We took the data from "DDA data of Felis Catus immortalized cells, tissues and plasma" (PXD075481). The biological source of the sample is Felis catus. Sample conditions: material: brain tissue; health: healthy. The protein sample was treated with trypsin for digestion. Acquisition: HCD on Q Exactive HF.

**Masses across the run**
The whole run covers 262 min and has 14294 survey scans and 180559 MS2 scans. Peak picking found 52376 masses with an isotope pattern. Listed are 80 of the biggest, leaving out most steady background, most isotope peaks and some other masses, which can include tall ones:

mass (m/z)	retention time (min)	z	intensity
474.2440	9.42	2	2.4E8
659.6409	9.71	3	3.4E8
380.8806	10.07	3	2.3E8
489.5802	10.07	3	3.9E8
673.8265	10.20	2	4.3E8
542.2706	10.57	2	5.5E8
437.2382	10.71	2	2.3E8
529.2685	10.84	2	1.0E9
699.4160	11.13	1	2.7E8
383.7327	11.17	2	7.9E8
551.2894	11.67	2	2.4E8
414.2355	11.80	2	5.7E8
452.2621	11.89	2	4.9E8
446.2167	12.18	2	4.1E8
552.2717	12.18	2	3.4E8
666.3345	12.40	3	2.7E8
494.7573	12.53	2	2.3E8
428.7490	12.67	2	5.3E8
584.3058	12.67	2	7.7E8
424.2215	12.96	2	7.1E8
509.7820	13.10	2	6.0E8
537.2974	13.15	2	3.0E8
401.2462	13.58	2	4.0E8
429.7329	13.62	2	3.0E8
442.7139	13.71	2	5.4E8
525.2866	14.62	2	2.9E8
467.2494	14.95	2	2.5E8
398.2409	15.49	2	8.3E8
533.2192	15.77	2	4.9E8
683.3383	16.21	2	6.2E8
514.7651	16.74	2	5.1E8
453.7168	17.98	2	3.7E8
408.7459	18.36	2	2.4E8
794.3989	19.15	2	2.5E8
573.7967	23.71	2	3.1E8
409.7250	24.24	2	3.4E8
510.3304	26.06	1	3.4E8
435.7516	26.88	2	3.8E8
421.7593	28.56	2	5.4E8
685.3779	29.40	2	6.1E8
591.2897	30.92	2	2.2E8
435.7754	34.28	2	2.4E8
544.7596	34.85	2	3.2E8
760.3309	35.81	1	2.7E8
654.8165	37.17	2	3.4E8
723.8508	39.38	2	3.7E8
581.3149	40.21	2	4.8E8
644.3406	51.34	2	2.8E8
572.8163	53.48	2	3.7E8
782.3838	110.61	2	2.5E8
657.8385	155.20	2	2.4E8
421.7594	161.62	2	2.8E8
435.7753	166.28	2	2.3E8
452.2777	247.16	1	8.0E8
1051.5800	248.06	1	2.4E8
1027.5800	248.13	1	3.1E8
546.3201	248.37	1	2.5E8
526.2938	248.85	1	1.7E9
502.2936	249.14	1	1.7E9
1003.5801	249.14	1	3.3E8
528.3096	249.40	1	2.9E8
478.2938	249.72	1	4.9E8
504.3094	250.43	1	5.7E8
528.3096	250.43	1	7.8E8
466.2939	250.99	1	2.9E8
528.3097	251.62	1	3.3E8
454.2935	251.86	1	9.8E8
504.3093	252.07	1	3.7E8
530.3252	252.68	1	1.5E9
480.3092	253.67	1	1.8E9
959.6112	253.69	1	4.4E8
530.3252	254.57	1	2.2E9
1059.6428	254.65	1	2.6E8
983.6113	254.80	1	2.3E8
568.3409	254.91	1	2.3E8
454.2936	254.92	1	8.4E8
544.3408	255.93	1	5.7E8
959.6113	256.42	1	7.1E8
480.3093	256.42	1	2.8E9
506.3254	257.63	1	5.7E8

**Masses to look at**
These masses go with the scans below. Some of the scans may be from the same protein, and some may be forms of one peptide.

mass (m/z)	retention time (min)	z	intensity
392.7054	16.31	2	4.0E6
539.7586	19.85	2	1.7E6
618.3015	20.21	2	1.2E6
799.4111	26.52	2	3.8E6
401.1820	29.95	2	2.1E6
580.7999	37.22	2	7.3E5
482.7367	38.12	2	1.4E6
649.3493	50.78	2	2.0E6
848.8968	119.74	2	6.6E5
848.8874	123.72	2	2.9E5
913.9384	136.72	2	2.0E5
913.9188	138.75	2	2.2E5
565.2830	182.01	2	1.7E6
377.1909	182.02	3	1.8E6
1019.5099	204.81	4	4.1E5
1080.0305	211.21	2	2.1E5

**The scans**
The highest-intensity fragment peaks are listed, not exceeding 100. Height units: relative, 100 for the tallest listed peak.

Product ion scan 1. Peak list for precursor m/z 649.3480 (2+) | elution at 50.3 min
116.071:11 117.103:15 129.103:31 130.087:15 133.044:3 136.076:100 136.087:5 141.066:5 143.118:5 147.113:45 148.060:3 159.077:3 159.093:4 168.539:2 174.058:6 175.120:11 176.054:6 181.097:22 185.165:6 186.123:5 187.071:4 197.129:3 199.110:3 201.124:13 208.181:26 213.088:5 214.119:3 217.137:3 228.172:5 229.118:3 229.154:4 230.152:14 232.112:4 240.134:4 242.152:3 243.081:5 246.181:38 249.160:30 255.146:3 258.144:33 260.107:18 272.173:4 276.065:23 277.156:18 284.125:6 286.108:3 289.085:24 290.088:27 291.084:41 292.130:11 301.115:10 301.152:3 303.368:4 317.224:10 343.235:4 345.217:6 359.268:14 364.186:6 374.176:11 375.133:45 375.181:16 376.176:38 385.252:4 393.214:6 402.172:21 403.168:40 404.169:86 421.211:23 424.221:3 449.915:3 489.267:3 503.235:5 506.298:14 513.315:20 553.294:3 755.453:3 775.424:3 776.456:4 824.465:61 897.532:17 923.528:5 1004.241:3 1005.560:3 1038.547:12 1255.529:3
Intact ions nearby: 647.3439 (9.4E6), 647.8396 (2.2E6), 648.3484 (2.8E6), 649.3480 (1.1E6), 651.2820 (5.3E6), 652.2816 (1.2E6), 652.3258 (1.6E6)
Assignments: 175.120 [y1+] | 272.173 [y2+] | 385.252 [y3+] | 513.315 [y4+] | 824.465 [y7+] | 923.528 [y8+] | 1038.547 [y9+] | 260.107 [b2+] | 375.133 [b3+] | 255.146 [y2-NH3+] | 232.112 [a2+] | 133.044 [imm C(cam)]
Interpretation: VC(+57.02)DVPVDQLPR (very likely, 90%)
Source protein: Phosphoglycerate mutase (BPGM, A0ABI7WVX1)

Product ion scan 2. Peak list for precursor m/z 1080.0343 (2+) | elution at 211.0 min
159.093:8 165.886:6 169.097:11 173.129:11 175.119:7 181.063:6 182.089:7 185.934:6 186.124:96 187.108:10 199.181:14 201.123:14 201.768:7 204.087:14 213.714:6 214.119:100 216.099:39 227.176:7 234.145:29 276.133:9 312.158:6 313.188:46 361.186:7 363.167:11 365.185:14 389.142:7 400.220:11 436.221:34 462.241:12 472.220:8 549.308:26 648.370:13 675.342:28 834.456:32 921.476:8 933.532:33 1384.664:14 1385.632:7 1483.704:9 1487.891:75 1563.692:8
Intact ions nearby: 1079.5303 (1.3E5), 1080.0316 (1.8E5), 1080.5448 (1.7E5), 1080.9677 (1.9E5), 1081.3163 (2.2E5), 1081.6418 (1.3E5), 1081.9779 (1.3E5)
Assignments: no assignments
Interpretation: no confident match
Seems to contain ions of: NVVSQFVSSMSASADVLAMSK (2+), giving 214.119 [b2+] | 234.145 [y2+] | 313.188 [b3+] | 365.185 [y3+] | 400.220 [b4+] | 436.221 [y4+] | 549.308 [y5+] | 648.370 [y6+] | 675.342 [b6+] | 921.476 [y9+] | 1483.704 [y15+]

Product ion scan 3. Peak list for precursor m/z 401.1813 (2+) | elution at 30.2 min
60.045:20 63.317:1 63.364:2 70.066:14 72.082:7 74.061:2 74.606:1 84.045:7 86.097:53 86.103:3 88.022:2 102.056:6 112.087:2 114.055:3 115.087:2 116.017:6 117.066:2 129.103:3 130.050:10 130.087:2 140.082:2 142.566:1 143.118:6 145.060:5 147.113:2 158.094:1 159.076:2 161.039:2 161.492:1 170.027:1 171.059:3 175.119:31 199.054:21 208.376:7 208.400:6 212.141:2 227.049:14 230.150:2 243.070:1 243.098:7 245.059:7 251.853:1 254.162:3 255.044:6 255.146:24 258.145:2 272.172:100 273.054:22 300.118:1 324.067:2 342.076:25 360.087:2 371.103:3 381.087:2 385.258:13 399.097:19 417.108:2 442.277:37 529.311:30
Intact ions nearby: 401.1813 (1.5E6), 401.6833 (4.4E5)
Assignments: 175.119 [y1+] | 272.172 [y2+] | 385.258 [y3+] | 442.277 [y4+] | 529.311 [y5+] | 273.054 [b2+] | 360.087 [b3+] | 417.108 [b4+] | 158.094 [y1-NH3+] | 254.162 [y2-H2O+] | 255.146 [y2-NH3+] | 255.044 [b2-H2O+] | 342.076 [b3-H2O+] | 399.097 [b4-H2O+] | 116.017 [a1+] | 245.059 [a2+] | 117.066 [int(SG-CO)] | 145.060 [int(SG)] | 258.145 [int(SGL)] | 60.045 [imm S] | 70.066 [imm P] | 84.045 [imm E-H2O] | 86.097 [imm L/I] | 102.056 [imm E] | 112.087 [imm R-NH3]
Interpretation: C(+39.99)ESGLPR (likely, 70%)
Source protein: Pentraxin (PTX) domain-containing protein (NPTXR, A0ABI8A8V2), if the peptide is right

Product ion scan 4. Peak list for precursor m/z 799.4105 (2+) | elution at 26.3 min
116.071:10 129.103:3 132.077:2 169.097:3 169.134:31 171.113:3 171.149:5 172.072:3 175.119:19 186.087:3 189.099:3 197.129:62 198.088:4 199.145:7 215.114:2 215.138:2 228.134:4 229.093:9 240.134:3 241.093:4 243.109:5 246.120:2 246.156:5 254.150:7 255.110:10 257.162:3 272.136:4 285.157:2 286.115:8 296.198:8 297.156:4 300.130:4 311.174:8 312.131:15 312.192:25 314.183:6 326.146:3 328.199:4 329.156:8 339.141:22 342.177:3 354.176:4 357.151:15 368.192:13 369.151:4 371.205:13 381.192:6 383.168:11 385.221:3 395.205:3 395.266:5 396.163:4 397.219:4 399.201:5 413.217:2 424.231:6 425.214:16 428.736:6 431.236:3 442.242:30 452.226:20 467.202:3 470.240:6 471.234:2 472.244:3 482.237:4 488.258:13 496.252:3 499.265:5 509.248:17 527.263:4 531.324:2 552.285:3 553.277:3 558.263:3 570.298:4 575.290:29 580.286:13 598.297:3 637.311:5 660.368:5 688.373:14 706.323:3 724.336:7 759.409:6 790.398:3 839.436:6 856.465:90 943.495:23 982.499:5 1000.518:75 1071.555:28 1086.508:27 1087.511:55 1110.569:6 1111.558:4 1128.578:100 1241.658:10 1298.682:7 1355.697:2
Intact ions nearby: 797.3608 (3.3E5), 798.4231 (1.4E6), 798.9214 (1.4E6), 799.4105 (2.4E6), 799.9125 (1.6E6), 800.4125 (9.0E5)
Assignments: 175.119 [y1+] | 246.156 [y2+] | 431.236 [y4+] | 488.258 [y5+] | 575.290 [y6+] | 688.373 [y7+] | 759.409 [y8+] | 856.465 [y9+] | 943.495 [y10+] | 1000.518 [y11+] | 1071.555 [y12+] | 1128.578 [y13+] | 1241.658 [y14+] | 1298.682 [y15+] | 1355.697 [y16+] | 186.087 [b3+] | 243.109 [b4+] | 300.130 [b5+] | 357.151 [b6+] | 470.240 [b7+] | 527.263 [b8+] | 598.297 [b9+] | 471.234 [y5-NH3+] | 558.263 [y6-NH3+] | 839.436 [y9-NH3+] | 982.499 [y11-H2O+] | 1111.558 [y13-NH3+] | 339.141 [b6-H2O+] | 452.226 [b7-H2O+] | 509.248 [b8-H2O+] | 580.286 [b9-H2O+] | 637.311 [b10-H2O+] | 724.336 [b11-H2O+] | 215.114 [a4+] | 272.136 [a5+] | 329.156 [a6+] | 442.242 [a7+] | 499.265 [a8+] | 570.298 [a9+] | 790.398 [parent-H2O++] | 169.097 [int(PA)] | 171.113 [int(GL)] | 172.072 [int(GGG)] | 228.134 [int(GGL)] | 229.093 [int(GGGG)] | 285.157 [int(GGGL)]
Interpretation: AGGGGGLGAGSPALSGGQAR (near certain, 99%)
Source protein: small monomeric GTPase (RAB12, A0ABI7WED7)

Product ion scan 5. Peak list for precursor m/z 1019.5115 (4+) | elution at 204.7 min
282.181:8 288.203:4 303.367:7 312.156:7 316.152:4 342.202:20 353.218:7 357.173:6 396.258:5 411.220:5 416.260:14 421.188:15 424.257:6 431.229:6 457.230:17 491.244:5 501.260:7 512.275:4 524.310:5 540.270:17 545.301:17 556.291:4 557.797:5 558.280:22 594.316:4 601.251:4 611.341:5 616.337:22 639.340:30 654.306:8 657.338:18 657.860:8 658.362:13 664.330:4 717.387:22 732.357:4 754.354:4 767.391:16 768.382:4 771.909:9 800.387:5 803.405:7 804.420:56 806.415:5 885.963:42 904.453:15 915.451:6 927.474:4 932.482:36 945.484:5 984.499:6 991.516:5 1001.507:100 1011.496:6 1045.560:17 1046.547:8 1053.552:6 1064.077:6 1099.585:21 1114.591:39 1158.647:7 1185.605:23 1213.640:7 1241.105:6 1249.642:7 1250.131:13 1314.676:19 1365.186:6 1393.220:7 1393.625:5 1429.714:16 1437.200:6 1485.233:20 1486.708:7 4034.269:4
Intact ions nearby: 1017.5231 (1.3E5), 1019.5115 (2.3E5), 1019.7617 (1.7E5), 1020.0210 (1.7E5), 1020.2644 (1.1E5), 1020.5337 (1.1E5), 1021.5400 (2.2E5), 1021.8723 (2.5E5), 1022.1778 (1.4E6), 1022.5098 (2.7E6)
Assignments: 288.203 [y2+] | 416.260 [y3+] | 545.301 [y4+] | 616.337 [y5+] | 717.387 [y6+] | 804.420 [y7+] | 932.482 [y8+] | 1045.560 [y9+] | 1158.647 [y10+] | 1064.077 [y19++] | 1099.585 [y20++] | 1185.605 [y22++] | 1249.642 [y23++] | 1393.220 [y26++] | 1485.233 [y28++] | 421.188 [b3+] | 803.405 [b7+] | 945.484 [b9+] | 915.451 [y8-NH3+] | 927.474 [b9-H2O+] | 1393.625 [b27-NH3++] | 282.181 [int(PLA)] | 353.218 [int(PLAA)] | 424.257 [int(PLAAA)]
Interpretation: FLC(+57.02)TPLAAAC(+57.02)PSGTEQGDAAAGEREELLLLQSTAEQLR at M+1 (likely, 80%); FLC(+57.02)TPLAAAC(+57.02)PSGTEQ(+0.98)GDAAAGEREELLLLQSTAEQLR (long shot, 10%)
A deamidated peptide is hard to tell from a heavier isotope of the unmodified one.
Source protein: Pentraxin (PTX) domain-containing protein (NPTXR, A0ABI8A8V2)

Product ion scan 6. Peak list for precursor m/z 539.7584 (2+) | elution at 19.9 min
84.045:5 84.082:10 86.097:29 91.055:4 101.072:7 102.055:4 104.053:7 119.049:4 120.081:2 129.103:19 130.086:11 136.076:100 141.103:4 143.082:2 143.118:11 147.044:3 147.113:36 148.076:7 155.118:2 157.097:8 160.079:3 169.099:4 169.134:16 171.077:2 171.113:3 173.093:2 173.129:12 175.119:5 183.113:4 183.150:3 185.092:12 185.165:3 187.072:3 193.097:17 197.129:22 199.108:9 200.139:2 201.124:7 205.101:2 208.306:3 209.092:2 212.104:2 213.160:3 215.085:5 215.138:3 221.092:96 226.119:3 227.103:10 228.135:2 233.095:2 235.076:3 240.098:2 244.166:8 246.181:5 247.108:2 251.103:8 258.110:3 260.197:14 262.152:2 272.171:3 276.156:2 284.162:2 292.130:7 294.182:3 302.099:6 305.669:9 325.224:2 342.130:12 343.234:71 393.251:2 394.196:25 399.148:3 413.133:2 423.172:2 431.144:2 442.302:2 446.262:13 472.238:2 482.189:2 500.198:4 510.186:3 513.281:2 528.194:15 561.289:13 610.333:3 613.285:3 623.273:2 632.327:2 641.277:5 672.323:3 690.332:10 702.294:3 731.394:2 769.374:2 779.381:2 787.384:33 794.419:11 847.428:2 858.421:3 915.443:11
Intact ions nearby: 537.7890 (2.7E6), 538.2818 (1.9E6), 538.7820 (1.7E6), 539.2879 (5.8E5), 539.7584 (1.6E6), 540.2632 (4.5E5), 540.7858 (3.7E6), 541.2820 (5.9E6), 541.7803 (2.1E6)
Assignments: 147.113 [y1+] | 260.197 [y2+] | 446.262 [y4+] | 561.289 [y5+] | 690.332 [y6+] | 787.384 [y7+] | 394.196 [y7++] | 858.421 [y8+] | 915.443 [y9+] | 221.092 [b2+] | 292.130 [b3+] | 129.103 [y1-H2O+] | 130.086 [y1-NH3+] | 672.323 [y6-H2O+] | 769.374 [y7-H2O+] | 193.097 [a2+] | 141.103 [int(AP-CO)] | 169.099 [int(AP)] | 187.072 [int(GE)] | 199.108 [int(PE-CO)] | 209.092 [int(PE-H2O)] | 226.119 [int(GAP)] | 227.103 [int(PE)] | 302.099 [int(EDG)] | 342.130 [int(PED)] | 431.144 [int(EDGE)] | 528.194 [int(PEDGE)] | 641.277 [int(PEDGEL)] | 84.045 [imm E-H2O] | 84.082 [imm K-NH3] | 86.097 [imm L/I] | 102.055 [imm E] | 136.076 [imm Y]
Interpretation: YGAPEDGELK (near certain, 99%)
Source protein: Tubulin-specific chaperone E (TBCE, A0ABI7Z200)
Probably mixed in: SPVPSPPGSPR (2+), giving 175.119 [y1+] | 185.092 [b2+] | 272.171 [y2+] | 284.162 [b3+] | 513.281 [y5+] | 610.333 [y6+] | 794.419 [y8+]

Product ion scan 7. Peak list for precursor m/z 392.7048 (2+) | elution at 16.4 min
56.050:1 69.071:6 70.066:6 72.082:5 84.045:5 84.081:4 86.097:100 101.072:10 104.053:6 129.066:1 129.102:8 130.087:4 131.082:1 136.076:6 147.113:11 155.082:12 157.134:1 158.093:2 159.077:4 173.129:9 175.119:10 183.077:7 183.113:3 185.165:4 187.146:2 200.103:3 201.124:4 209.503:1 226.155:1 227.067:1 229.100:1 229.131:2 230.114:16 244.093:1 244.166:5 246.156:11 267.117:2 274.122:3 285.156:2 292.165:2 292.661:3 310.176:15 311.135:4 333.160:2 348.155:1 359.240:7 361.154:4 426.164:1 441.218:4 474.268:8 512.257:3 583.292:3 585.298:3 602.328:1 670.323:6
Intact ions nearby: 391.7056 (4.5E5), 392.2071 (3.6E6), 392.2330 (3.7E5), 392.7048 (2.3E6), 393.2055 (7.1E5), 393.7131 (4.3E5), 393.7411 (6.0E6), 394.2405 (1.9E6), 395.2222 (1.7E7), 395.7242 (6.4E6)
Assignments: 175.119 [y1+] | 246.156 [y2+] | 359.240 [y3+] | 474.268 [y4+] | 602.328 [y5+] | 183.077 [b2+] | 311.135 [b3+] | 426.164 [b4+] | 158.093 [y1-NH3+] | 229.131 [y2-NH3+] | 585.298 [y5-NH3+] | 292.661 [y5-H2O++] | 84.045 [a1+] | 155.082 [a2+] | 200.103 [int(AQ)] | 244.093 [int(QD)] | 86.097 [imm L/I] | 101.072 [imm Q]
Interpretation: (-17.03)-QAQDLAR (near certain, 99%)
Source protein: KRAS proto-oncogene, GTPase (KRAS, A0ABI7XVY9)
Probably mixed in: ISAAMYK (2+), giving 147.113 [y1+] | 201.124 [b2+] | 310.176 [y2+] | 441.218 [y3+] | 512.257 [y4+] | 583.292 [y5+] | 670.323 [y6+]

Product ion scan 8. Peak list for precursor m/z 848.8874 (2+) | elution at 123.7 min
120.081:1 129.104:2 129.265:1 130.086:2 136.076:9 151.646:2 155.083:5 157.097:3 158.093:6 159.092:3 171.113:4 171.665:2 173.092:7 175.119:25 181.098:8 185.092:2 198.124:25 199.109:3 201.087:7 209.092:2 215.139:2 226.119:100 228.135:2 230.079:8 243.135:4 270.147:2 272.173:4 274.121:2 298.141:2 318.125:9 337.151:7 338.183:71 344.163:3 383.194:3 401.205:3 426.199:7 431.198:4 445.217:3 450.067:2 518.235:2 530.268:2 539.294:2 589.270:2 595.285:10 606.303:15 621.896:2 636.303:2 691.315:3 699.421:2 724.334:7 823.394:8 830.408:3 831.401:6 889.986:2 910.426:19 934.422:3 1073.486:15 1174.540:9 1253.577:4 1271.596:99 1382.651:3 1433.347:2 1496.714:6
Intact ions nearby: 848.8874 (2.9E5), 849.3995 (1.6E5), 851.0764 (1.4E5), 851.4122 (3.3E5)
Assignments: 175.119 [y1+] | 338.183 [y2+] | 595.285 [y5+] | 724.334 [y6+] | 823.394 [y7+] | 910.426 [y8+] | 1073.486 [y9+] | 1174.540 [y10+] | 1271.596 [y11+] | 636.303 [y11++] | 1496.714 [y13+] | 201.087 [b2+] | 298.141 [b3+] | 426.199 [b4+] | 158.093 [y1-NH3+] | 1253.577 [y11-H2O+] | 691.315 [y12-H2O++] | 173.092 [a2+] | 270.147 [a3+] | 171.113 [int(PT-CO)] | 181.098 [int(PT-H2O)] | 198.124 [int(PQ-CO)] | 199.109 [int(PT)] | 226.119 [int(PQ)] | 136.076 [imm Y]
Interpretation: AEPQPTYSVEAADYR (near certain, 99%)
Source protein: SH3 domain-containing protein (CTTN, A0ABI8AHJ4)

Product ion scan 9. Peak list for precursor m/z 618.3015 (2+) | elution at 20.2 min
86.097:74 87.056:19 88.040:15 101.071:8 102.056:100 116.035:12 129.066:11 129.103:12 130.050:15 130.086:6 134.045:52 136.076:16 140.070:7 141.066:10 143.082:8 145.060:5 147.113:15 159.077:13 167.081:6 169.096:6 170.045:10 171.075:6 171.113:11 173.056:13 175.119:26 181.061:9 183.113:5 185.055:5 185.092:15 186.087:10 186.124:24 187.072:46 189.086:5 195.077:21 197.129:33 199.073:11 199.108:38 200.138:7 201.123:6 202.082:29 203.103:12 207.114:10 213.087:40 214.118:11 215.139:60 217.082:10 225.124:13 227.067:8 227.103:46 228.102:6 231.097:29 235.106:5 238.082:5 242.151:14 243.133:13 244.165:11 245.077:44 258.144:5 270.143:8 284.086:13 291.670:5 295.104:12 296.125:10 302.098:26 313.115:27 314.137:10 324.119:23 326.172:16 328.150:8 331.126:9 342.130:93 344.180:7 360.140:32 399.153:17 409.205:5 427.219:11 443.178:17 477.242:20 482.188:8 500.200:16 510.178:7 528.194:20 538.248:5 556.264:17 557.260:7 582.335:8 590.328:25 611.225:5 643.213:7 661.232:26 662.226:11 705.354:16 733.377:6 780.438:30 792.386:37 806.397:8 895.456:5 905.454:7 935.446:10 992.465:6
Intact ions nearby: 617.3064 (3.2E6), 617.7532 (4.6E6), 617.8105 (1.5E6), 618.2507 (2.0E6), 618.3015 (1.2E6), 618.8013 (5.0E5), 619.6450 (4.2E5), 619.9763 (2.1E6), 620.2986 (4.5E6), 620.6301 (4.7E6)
Assignments: 175.119 [y1+] | 477.242 [y4+] | 590.328 [y5+] | 705.354 [y6+] | 792.386 [y7+] | 217.082 [b2+] | 331.126 [b3+] | 199.073 [b2-H2O+] | 313.115 [b3-H2O+] | 102.056 [a1+] | 189.086 [a2+] | 86.097 [imm L/I] | 87.056 [imm N] | 88.040 [imm D]
Interpretation: ESNLSDISTNR (near certain, 99%)
Source protein: LMBR1 domain containing 2 (LMBRD2, A0ABI7YIC9)

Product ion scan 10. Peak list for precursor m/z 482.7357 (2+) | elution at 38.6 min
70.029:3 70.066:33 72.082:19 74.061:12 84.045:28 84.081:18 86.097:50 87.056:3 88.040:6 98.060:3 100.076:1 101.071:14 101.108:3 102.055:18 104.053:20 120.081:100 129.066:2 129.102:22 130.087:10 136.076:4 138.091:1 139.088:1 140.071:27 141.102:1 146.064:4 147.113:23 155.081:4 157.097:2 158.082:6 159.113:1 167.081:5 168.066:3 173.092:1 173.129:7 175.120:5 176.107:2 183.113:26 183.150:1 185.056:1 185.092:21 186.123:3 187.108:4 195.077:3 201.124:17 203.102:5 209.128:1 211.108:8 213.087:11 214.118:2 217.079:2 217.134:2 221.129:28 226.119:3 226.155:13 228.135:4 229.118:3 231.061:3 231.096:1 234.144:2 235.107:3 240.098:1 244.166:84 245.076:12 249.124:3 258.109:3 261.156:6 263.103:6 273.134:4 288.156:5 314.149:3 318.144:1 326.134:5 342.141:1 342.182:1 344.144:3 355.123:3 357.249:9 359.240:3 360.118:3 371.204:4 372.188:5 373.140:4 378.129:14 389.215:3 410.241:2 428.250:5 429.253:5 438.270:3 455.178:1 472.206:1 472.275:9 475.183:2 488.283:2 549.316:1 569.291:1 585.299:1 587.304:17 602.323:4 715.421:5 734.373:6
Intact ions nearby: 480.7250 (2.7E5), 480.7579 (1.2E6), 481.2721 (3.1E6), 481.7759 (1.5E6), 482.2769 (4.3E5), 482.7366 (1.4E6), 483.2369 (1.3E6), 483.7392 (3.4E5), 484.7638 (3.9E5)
Assignments: 147.113 [y1+] | 244.166 [y2+] | 357.249 [y3+] | 472.275 [y4+] | 587.304 [y5+] | 734.373 [y6+] | 231.096 [b2+] | 129.102 [y1-H2O+] | 130.087 [y1-NH3+] | 226.155 [y2-H2O+] | 569.291 [y5-H2O+] | 213.087 [b2-H2O+] | 475.183 [b4-H2O+] | 102.055 [a1+] | 203.102 [a2+] | 221.129 [int(TF-CO)] | 231.061 [int(DD)] | 235.107 [int(FD-CO)] | 249.124 [int(TF)] | 263.103 [int(FD)] | 378.129 [int(FDD)] | 70.066 [imm P] | 74.061 [imm T] | 84.045 [imm E-H2O] | 84.081 [imm K-NH3] | 86.097 [imm L/I] | 88.040 [imm D] | 101.108 [imm K] | 120.081 [imm F]
Interpretation: ETFDDLPK (near certain, 99%)
Source protein: small monomeric GTPase (RAB12, A0ABI7WED7)
Probably mixed in: EVDEQMLNVQNK (3+), giving 229.118 [b2+] | 261.156 [y2+] | 344.144 [b3+] | 389.215 [y3+] | 488.283 [y4+] | 602.323 [y5+]

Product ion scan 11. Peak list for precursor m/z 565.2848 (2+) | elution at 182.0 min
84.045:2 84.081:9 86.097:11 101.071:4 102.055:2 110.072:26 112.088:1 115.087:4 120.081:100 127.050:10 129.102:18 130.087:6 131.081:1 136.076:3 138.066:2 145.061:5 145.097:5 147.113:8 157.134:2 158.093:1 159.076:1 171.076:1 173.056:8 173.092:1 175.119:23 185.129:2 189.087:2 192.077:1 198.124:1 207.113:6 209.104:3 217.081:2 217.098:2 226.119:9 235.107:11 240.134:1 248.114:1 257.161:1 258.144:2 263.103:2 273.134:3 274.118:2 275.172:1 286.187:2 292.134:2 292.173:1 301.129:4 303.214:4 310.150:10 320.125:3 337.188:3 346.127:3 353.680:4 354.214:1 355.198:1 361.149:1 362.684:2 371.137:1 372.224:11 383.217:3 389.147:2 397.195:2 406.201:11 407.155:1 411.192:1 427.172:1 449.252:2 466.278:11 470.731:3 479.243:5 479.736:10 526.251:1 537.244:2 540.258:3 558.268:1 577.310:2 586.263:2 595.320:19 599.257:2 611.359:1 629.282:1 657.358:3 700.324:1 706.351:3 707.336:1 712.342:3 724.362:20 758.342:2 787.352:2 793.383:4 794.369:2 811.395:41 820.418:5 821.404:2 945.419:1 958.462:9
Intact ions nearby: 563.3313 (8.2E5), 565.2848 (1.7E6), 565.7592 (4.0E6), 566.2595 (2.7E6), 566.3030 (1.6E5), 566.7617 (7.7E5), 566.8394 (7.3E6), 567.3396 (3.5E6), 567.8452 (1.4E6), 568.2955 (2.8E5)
Assignments: 147.113 [y1+] | 303.214 [y2+] | 466.278 [y3+] | 595.320 [y4+] | 724.362 [y5+] | 362.684 [y5++] | 406.201 [b3+] | 129.102 [y1-H2O+] | 130.087 [y1-NH3+] | 286.187 [y2-NH3+] | 449.252 [y3-NH3+] | 577.310 [y4-H2O+] | 706.351 [y5-H2O+] | 707.336 [y5-NH3+] | 353.680 [y5-H2O++] | 84.045 [imm E-H2O] | 84.081 [imm K-NH3] | 86.097 [imm L/I] | 102.055 [imm E] | 112.088 [imm R-NH3] | 136.076 [imm Y]
Interpretation: YLEEEYRK (near certain, 98%)
Source protein: Lysosomal trafficking regulator (LYST, A0ABI7YW06)

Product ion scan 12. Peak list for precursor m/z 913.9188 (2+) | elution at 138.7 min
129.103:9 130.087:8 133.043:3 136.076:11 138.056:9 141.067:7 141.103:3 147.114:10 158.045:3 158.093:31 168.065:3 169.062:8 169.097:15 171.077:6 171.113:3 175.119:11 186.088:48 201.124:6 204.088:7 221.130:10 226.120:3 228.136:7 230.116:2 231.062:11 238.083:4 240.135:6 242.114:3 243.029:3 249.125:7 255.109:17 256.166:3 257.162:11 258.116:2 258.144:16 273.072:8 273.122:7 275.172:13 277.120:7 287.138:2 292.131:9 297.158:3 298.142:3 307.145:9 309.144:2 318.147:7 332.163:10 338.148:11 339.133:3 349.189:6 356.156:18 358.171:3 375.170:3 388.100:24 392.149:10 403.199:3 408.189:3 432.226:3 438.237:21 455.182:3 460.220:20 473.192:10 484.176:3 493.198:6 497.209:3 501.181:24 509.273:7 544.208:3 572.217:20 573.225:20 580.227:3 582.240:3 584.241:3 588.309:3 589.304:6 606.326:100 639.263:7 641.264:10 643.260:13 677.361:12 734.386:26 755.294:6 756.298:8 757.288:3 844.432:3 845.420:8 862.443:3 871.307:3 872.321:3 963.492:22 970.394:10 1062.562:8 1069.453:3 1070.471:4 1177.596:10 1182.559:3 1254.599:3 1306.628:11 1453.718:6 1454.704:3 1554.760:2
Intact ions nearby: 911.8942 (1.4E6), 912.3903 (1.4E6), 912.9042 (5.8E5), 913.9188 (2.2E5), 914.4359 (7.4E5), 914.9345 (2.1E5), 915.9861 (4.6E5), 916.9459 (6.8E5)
Assignments: 147.114 [y1+] | 275.172 [y2+] | 438.237 [y3+] | 509.273 [y4+] | 606.326 [y5+] | 677.361 [y6+] | 734.386 [y7+] | 862.443 [y8+] | 963.492 [y9+] | 1062.562 [y10+] | 1177.596 [y11+] | 589.304 [y11++] | 1306.628 [y12+] | 1453.718 [y13+] | 1554.760 [y14+] | 186.088 [b2+] | 273.122 [b3+] | 129.103 [y1-H2O+] | 130.087 [y1-NH3+] | 257.162 [y2-H2O+] | 258.144 [y2-NH3+] | 845.420 [y8-NH3+] | 169.062 [b2-NH3+] | 255.109 [b3-H2O+] | 356.156 [b4-H2O+] | 158.093 [a2+] | 141.103 [int(AP-CO)] | 169.097 [int(AP)] | 201.124 [int(VT)] | 221.130 [int(TF-CO)] | 226.120 [int(GAP)] | 230.116 [int(TQ)] | 240.135 [int(APA)] | 249.125 [int(TF)] | 277.120 [int(FE)] | 287.138 [int(TQG)] | 292.131 [int(YQ)] | 297.158 [int(GAPA)] | 332.163 [int(PAY)] | 358.171 [int(TQGA)] | 392.149 [int(FED)] | 403.199 [int(APAY)] | 460.220 [int(PAYQ)] | 493.198 [int(TFED)] | 136.076 [imm Y]
Interpretation: NASTFEDVTQGAPAYQK (very likely, 90%)
Source protein: SH3 domain-containing protein (CTTN, A0ABI8AHJ4)

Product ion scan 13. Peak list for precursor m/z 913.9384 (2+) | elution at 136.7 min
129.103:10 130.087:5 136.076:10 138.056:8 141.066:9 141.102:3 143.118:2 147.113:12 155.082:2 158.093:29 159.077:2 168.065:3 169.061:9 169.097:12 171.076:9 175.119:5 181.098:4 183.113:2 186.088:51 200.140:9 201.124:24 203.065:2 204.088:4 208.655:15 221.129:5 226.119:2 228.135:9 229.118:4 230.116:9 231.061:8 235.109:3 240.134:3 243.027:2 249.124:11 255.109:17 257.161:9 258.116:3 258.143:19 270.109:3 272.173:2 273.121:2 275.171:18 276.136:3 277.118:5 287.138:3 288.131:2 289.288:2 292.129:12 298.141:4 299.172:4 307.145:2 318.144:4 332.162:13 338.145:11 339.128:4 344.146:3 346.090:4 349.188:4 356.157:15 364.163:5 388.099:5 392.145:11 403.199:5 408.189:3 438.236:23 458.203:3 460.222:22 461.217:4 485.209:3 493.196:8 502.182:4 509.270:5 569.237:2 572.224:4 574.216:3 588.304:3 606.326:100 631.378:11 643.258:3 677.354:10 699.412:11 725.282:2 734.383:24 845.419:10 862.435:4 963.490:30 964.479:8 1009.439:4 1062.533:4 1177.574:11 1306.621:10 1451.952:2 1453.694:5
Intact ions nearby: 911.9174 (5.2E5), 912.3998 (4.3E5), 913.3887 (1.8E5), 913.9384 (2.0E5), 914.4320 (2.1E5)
The same precursor as scan 12, but 2 min earlier. Recurring here: that scan's y5+, y6+, y7+, y8+, y9+, y11+, y12+ and y13+.
Assignments: 147.113 [y1+] | 275.171 [y2+] | 438.236 [y3+] | 509.270 [y4+] | 606.326 [y5+] | 677.354 [y6+] | 734.383 [y7+] | 862.435 [y8+] | 963.490 [y9+] | 1177.574 [y11+] | 1306.621 [y12+] | 1453.694 [y13+] | 186.088 [b2+] | 273.121 [b3+] | 129.103 [y1-H2O+] | 130.087 [y1-NH3+] | 257.161 [y2-H2O+] | 258.143 [y2-NH3+] | 845.419 [y8-NH3+] | 169.061 [b2-NH3+] | 255.109 [b3-H2O+] | 356.157 [b4-H2O+] | 158.093 [a2+] | 141.066 [int(AS-H2O)] | 141.102 [int(AP-CO)] | 159.077 [int(AS)] | 169.097 [int(AP)] | 183.113 [int(VT-H2O)] | 201.124 [int(VT)] | 221.129 [int(TF-CO)] | 226.119 [int(GAP)] | 230.116 [int(TQ)] | 235.109 [int(AY)] | 240.134 [int(APA)] | 249.124 [int(TF)] | 277.118 [int(FE)] | 287.138 [int(TQG)] | 292.129 [int(YQ)] | 332.162 [int(PAY)] | 344.146 [int(EDV)] | 392.145 [int(FED)] | 403.199 [int(APAY)] | 460.222 [int(PAYQ)] | 493.196 [int(TFED)] | 136.076 [imm Y]
Interpretation: NASTFEDVTQGAPAYQK (near certain, 99%)
Source protein: SH3 domain-containing protein (CTTN, A0ABI8AHJ4)

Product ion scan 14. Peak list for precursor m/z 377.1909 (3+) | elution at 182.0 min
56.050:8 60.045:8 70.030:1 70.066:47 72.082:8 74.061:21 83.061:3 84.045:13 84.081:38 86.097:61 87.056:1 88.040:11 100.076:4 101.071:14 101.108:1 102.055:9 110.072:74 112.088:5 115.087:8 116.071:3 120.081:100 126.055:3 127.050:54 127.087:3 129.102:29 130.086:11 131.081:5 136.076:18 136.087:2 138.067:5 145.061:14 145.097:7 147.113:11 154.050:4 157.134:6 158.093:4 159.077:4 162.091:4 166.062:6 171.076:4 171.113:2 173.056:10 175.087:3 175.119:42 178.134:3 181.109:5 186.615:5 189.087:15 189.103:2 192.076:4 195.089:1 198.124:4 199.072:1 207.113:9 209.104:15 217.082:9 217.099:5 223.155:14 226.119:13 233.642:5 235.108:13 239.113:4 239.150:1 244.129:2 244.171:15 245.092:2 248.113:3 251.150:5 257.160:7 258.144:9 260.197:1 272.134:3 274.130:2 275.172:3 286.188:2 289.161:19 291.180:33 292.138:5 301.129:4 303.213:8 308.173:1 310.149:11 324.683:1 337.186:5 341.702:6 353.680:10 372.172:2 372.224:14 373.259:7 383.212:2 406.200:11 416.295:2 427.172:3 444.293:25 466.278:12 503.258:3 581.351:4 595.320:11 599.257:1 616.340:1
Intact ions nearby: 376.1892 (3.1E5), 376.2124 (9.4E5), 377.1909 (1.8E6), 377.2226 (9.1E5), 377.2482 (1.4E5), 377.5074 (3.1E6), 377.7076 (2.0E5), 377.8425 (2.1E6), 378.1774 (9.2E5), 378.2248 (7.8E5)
The same neutral mass as scan 11, at another charge and at about the same time. The peaks in common include scan 11's b3+, y1+, y2+, y3+ and y4+.
Assignments: 147.113 [y1+] | 74.061 [y1++] | 303.213 [y2+] | 466.278 [y3+] | 233.642 [y3++] | 595.320 [y4+] | 406.200 [b3+] | 129.102 [y1-H2O+] | 130.086 [y1-NH3+] | 286.188 [y2-NH3+] | 289.161 [y4-H2O++] | 353.680 [y5-H2O++] | 84.045 [imm E-H2O] | 84.081 [imm K-NH3] | 86.097 [imm L/I] | 101.108 [imm K] | 102.055 [imm E] | 112.088 [imm R-NH3] | 136.076 [imm Y]
Interpretation: YLEEEYRK (very likely, 95%)
Source protein: Lysosomal trafficking regulator (LYST, A0ABI7YW06)

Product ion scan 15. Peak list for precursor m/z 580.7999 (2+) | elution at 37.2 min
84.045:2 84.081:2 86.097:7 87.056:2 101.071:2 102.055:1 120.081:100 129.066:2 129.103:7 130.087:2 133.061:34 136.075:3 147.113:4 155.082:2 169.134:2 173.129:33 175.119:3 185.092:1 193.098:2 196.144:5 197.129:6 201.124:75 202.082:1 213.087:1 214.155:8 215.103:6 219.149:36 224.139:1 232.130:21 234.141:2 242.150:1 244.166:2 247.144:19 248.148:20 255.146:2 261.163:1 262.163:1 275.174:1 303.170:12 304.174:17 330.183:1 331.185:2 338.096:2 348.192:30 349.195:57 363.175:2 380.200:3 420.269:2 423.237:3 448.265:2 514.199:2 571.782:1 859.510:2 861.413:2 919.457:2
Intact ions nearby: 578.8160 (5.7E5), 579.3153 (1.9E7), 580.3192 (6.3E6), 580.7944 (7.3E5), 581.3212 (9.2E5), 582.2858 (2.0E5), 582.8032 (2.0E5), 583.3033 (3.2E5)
Assignments: 147.113 [y1+] | 275.174 [y2+] | 919.457 [y8+] | 242.150 [b2+] | 129.103 [y1-H2O+] | 130.087 [y1-NH3+] | 224.139 [b2-H2O+] | 101.071 [a1+] | 214.155 [a2+] | 84.045 [imm Q-NH3] | 84.081 [imm K-NH3] | 86.097 [imm L/I]
Interpretation: QLPDSMTIQK (very likely, 90%)
Source protein: Tubulin-specific chaperone E (TBCE, A0ABI7Z200)

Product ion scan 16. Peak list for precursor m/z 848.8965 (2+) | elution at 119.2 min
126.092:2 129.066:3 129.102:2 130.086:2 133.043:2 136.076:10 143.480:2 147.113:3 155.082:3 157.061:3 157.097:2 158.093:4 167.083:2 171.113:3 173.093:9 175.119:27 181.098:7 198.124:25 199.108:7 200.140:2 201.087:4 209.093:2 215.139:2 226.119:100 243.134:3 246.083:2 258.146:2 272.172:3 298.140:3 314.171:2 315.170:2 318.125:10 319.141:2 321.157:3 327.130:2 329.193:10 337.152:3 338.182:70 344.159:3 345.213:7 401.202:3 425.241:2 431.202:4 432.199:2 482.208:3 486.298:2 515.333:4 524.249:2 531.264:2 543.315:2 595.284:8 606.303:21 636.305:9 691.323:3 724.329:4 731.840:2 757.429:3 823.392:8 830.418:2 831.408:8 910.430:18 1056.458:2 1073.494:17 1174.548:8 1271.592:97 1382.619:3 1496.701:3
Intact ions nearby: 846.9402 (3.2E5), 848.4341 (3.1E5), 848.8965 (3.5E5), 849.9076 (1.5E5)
The same precursor as scan 8, but 5 min earlier. The peaks in common include scan 8's y6+, y7+, y8+, y9+, y10+, y11+, y11++ and y13+.
Assignments: 175.119 [y1+] | 338.182 [y2+] | 524.249 [y4+] | 595.284 [y5+] | 724.329 [y6+] | 823.392 [y7+] | 910.430 [y8+] | 1073.494 [y9+] | 1174.548 [y10+] | 1271.592 [y11+] | 636.305 [y11++] | 1496.701 [y13+] | 201.087 [b2+] | 298.140 [b3+] | 158.093 [y1-NH3+] | 321.157 [y2-NH3+] | 1056.458 [y9-NH3+] | 1382.619 [y12-NH3+] | 691.323 [y12-H2O++] | 173.093 [a2+] | 171.113 [int(PT-CO)] | 181.098 [int(PT-H2O)] | 198.124 [int(PQ-CO)] | 199.108 [int(PT)] | 226.119 [int(PQ)] | 136.076 [imm Y]
Interpretation: AEPQPTYSVEAADYR (near certain, 99%)
Source protein: SH3 domain-containing protein (CTTN, A0ABI8AHJ4)

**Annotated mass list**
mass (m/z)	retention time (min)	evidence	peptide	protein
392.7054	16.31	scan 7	(-17.03)-QAQDLAR	KRAS
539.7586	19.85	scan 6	YGAPEDGELK	TBCE
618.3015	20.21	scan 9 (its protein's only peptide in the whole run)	ESNLSDISTNR	LMBRD2 (rests on one peptide)
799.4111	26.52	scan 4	AGGGGGLGAGSPALSGGQAR	RAB12
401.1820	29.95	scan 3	C(+39.99)ESGLPR (uncertain)	NPTXR, if the peptide is right
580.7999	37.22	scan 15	QLPDSMTIQK	TBCE
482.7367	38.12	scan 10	ETFDDLPK	RAB12
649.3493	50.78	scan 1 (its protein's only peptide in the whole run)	VC(+57.02)DVPVDQLPR	BPGM (rests on one peptide)
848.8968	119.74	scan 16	AEPQPTYSVEAADYR	CTTN
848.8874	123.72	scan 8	AEPQPTYSVEAADYR	CTTN
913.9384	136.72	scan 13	NASTFEDVTQGAPAYQK	CTTN
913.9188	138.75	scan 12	NASTFEDVTQGAPAYQK	CTTN
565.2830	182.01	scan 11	YLEEEYRK	LYST
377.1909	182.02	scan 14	YLEEEYRK	LYST
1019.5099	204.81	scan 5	FLC(+57.02)TPLAAAC(+57.02)PSGTEQGDAAAGEREELLLLQSTAEQLR at M+1 (uncertain)	NPTXR
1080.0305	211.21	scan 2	unassigned	-

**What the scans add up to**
- Scans 4 and 10: 2 peptides of small monomeric GTPase (RAB12, A0ABI7WED7). These scans cover residues 106-125 and 223-230 of its 339 residues.
- Scans 6 and 15: 2 peptides of Tubulin-specific chaperone E (TBCE, A0ABI7Z200). These scans cover residues 454-463 and 493-502 of its 556 residues.
- Scans 8, 12, 13 and 16: 2 peptides of SH3 domain-containing protein (CTTN, A0ABI8AHJ4). These scans cover residues 283-299 and 540-554 of its 918 residues.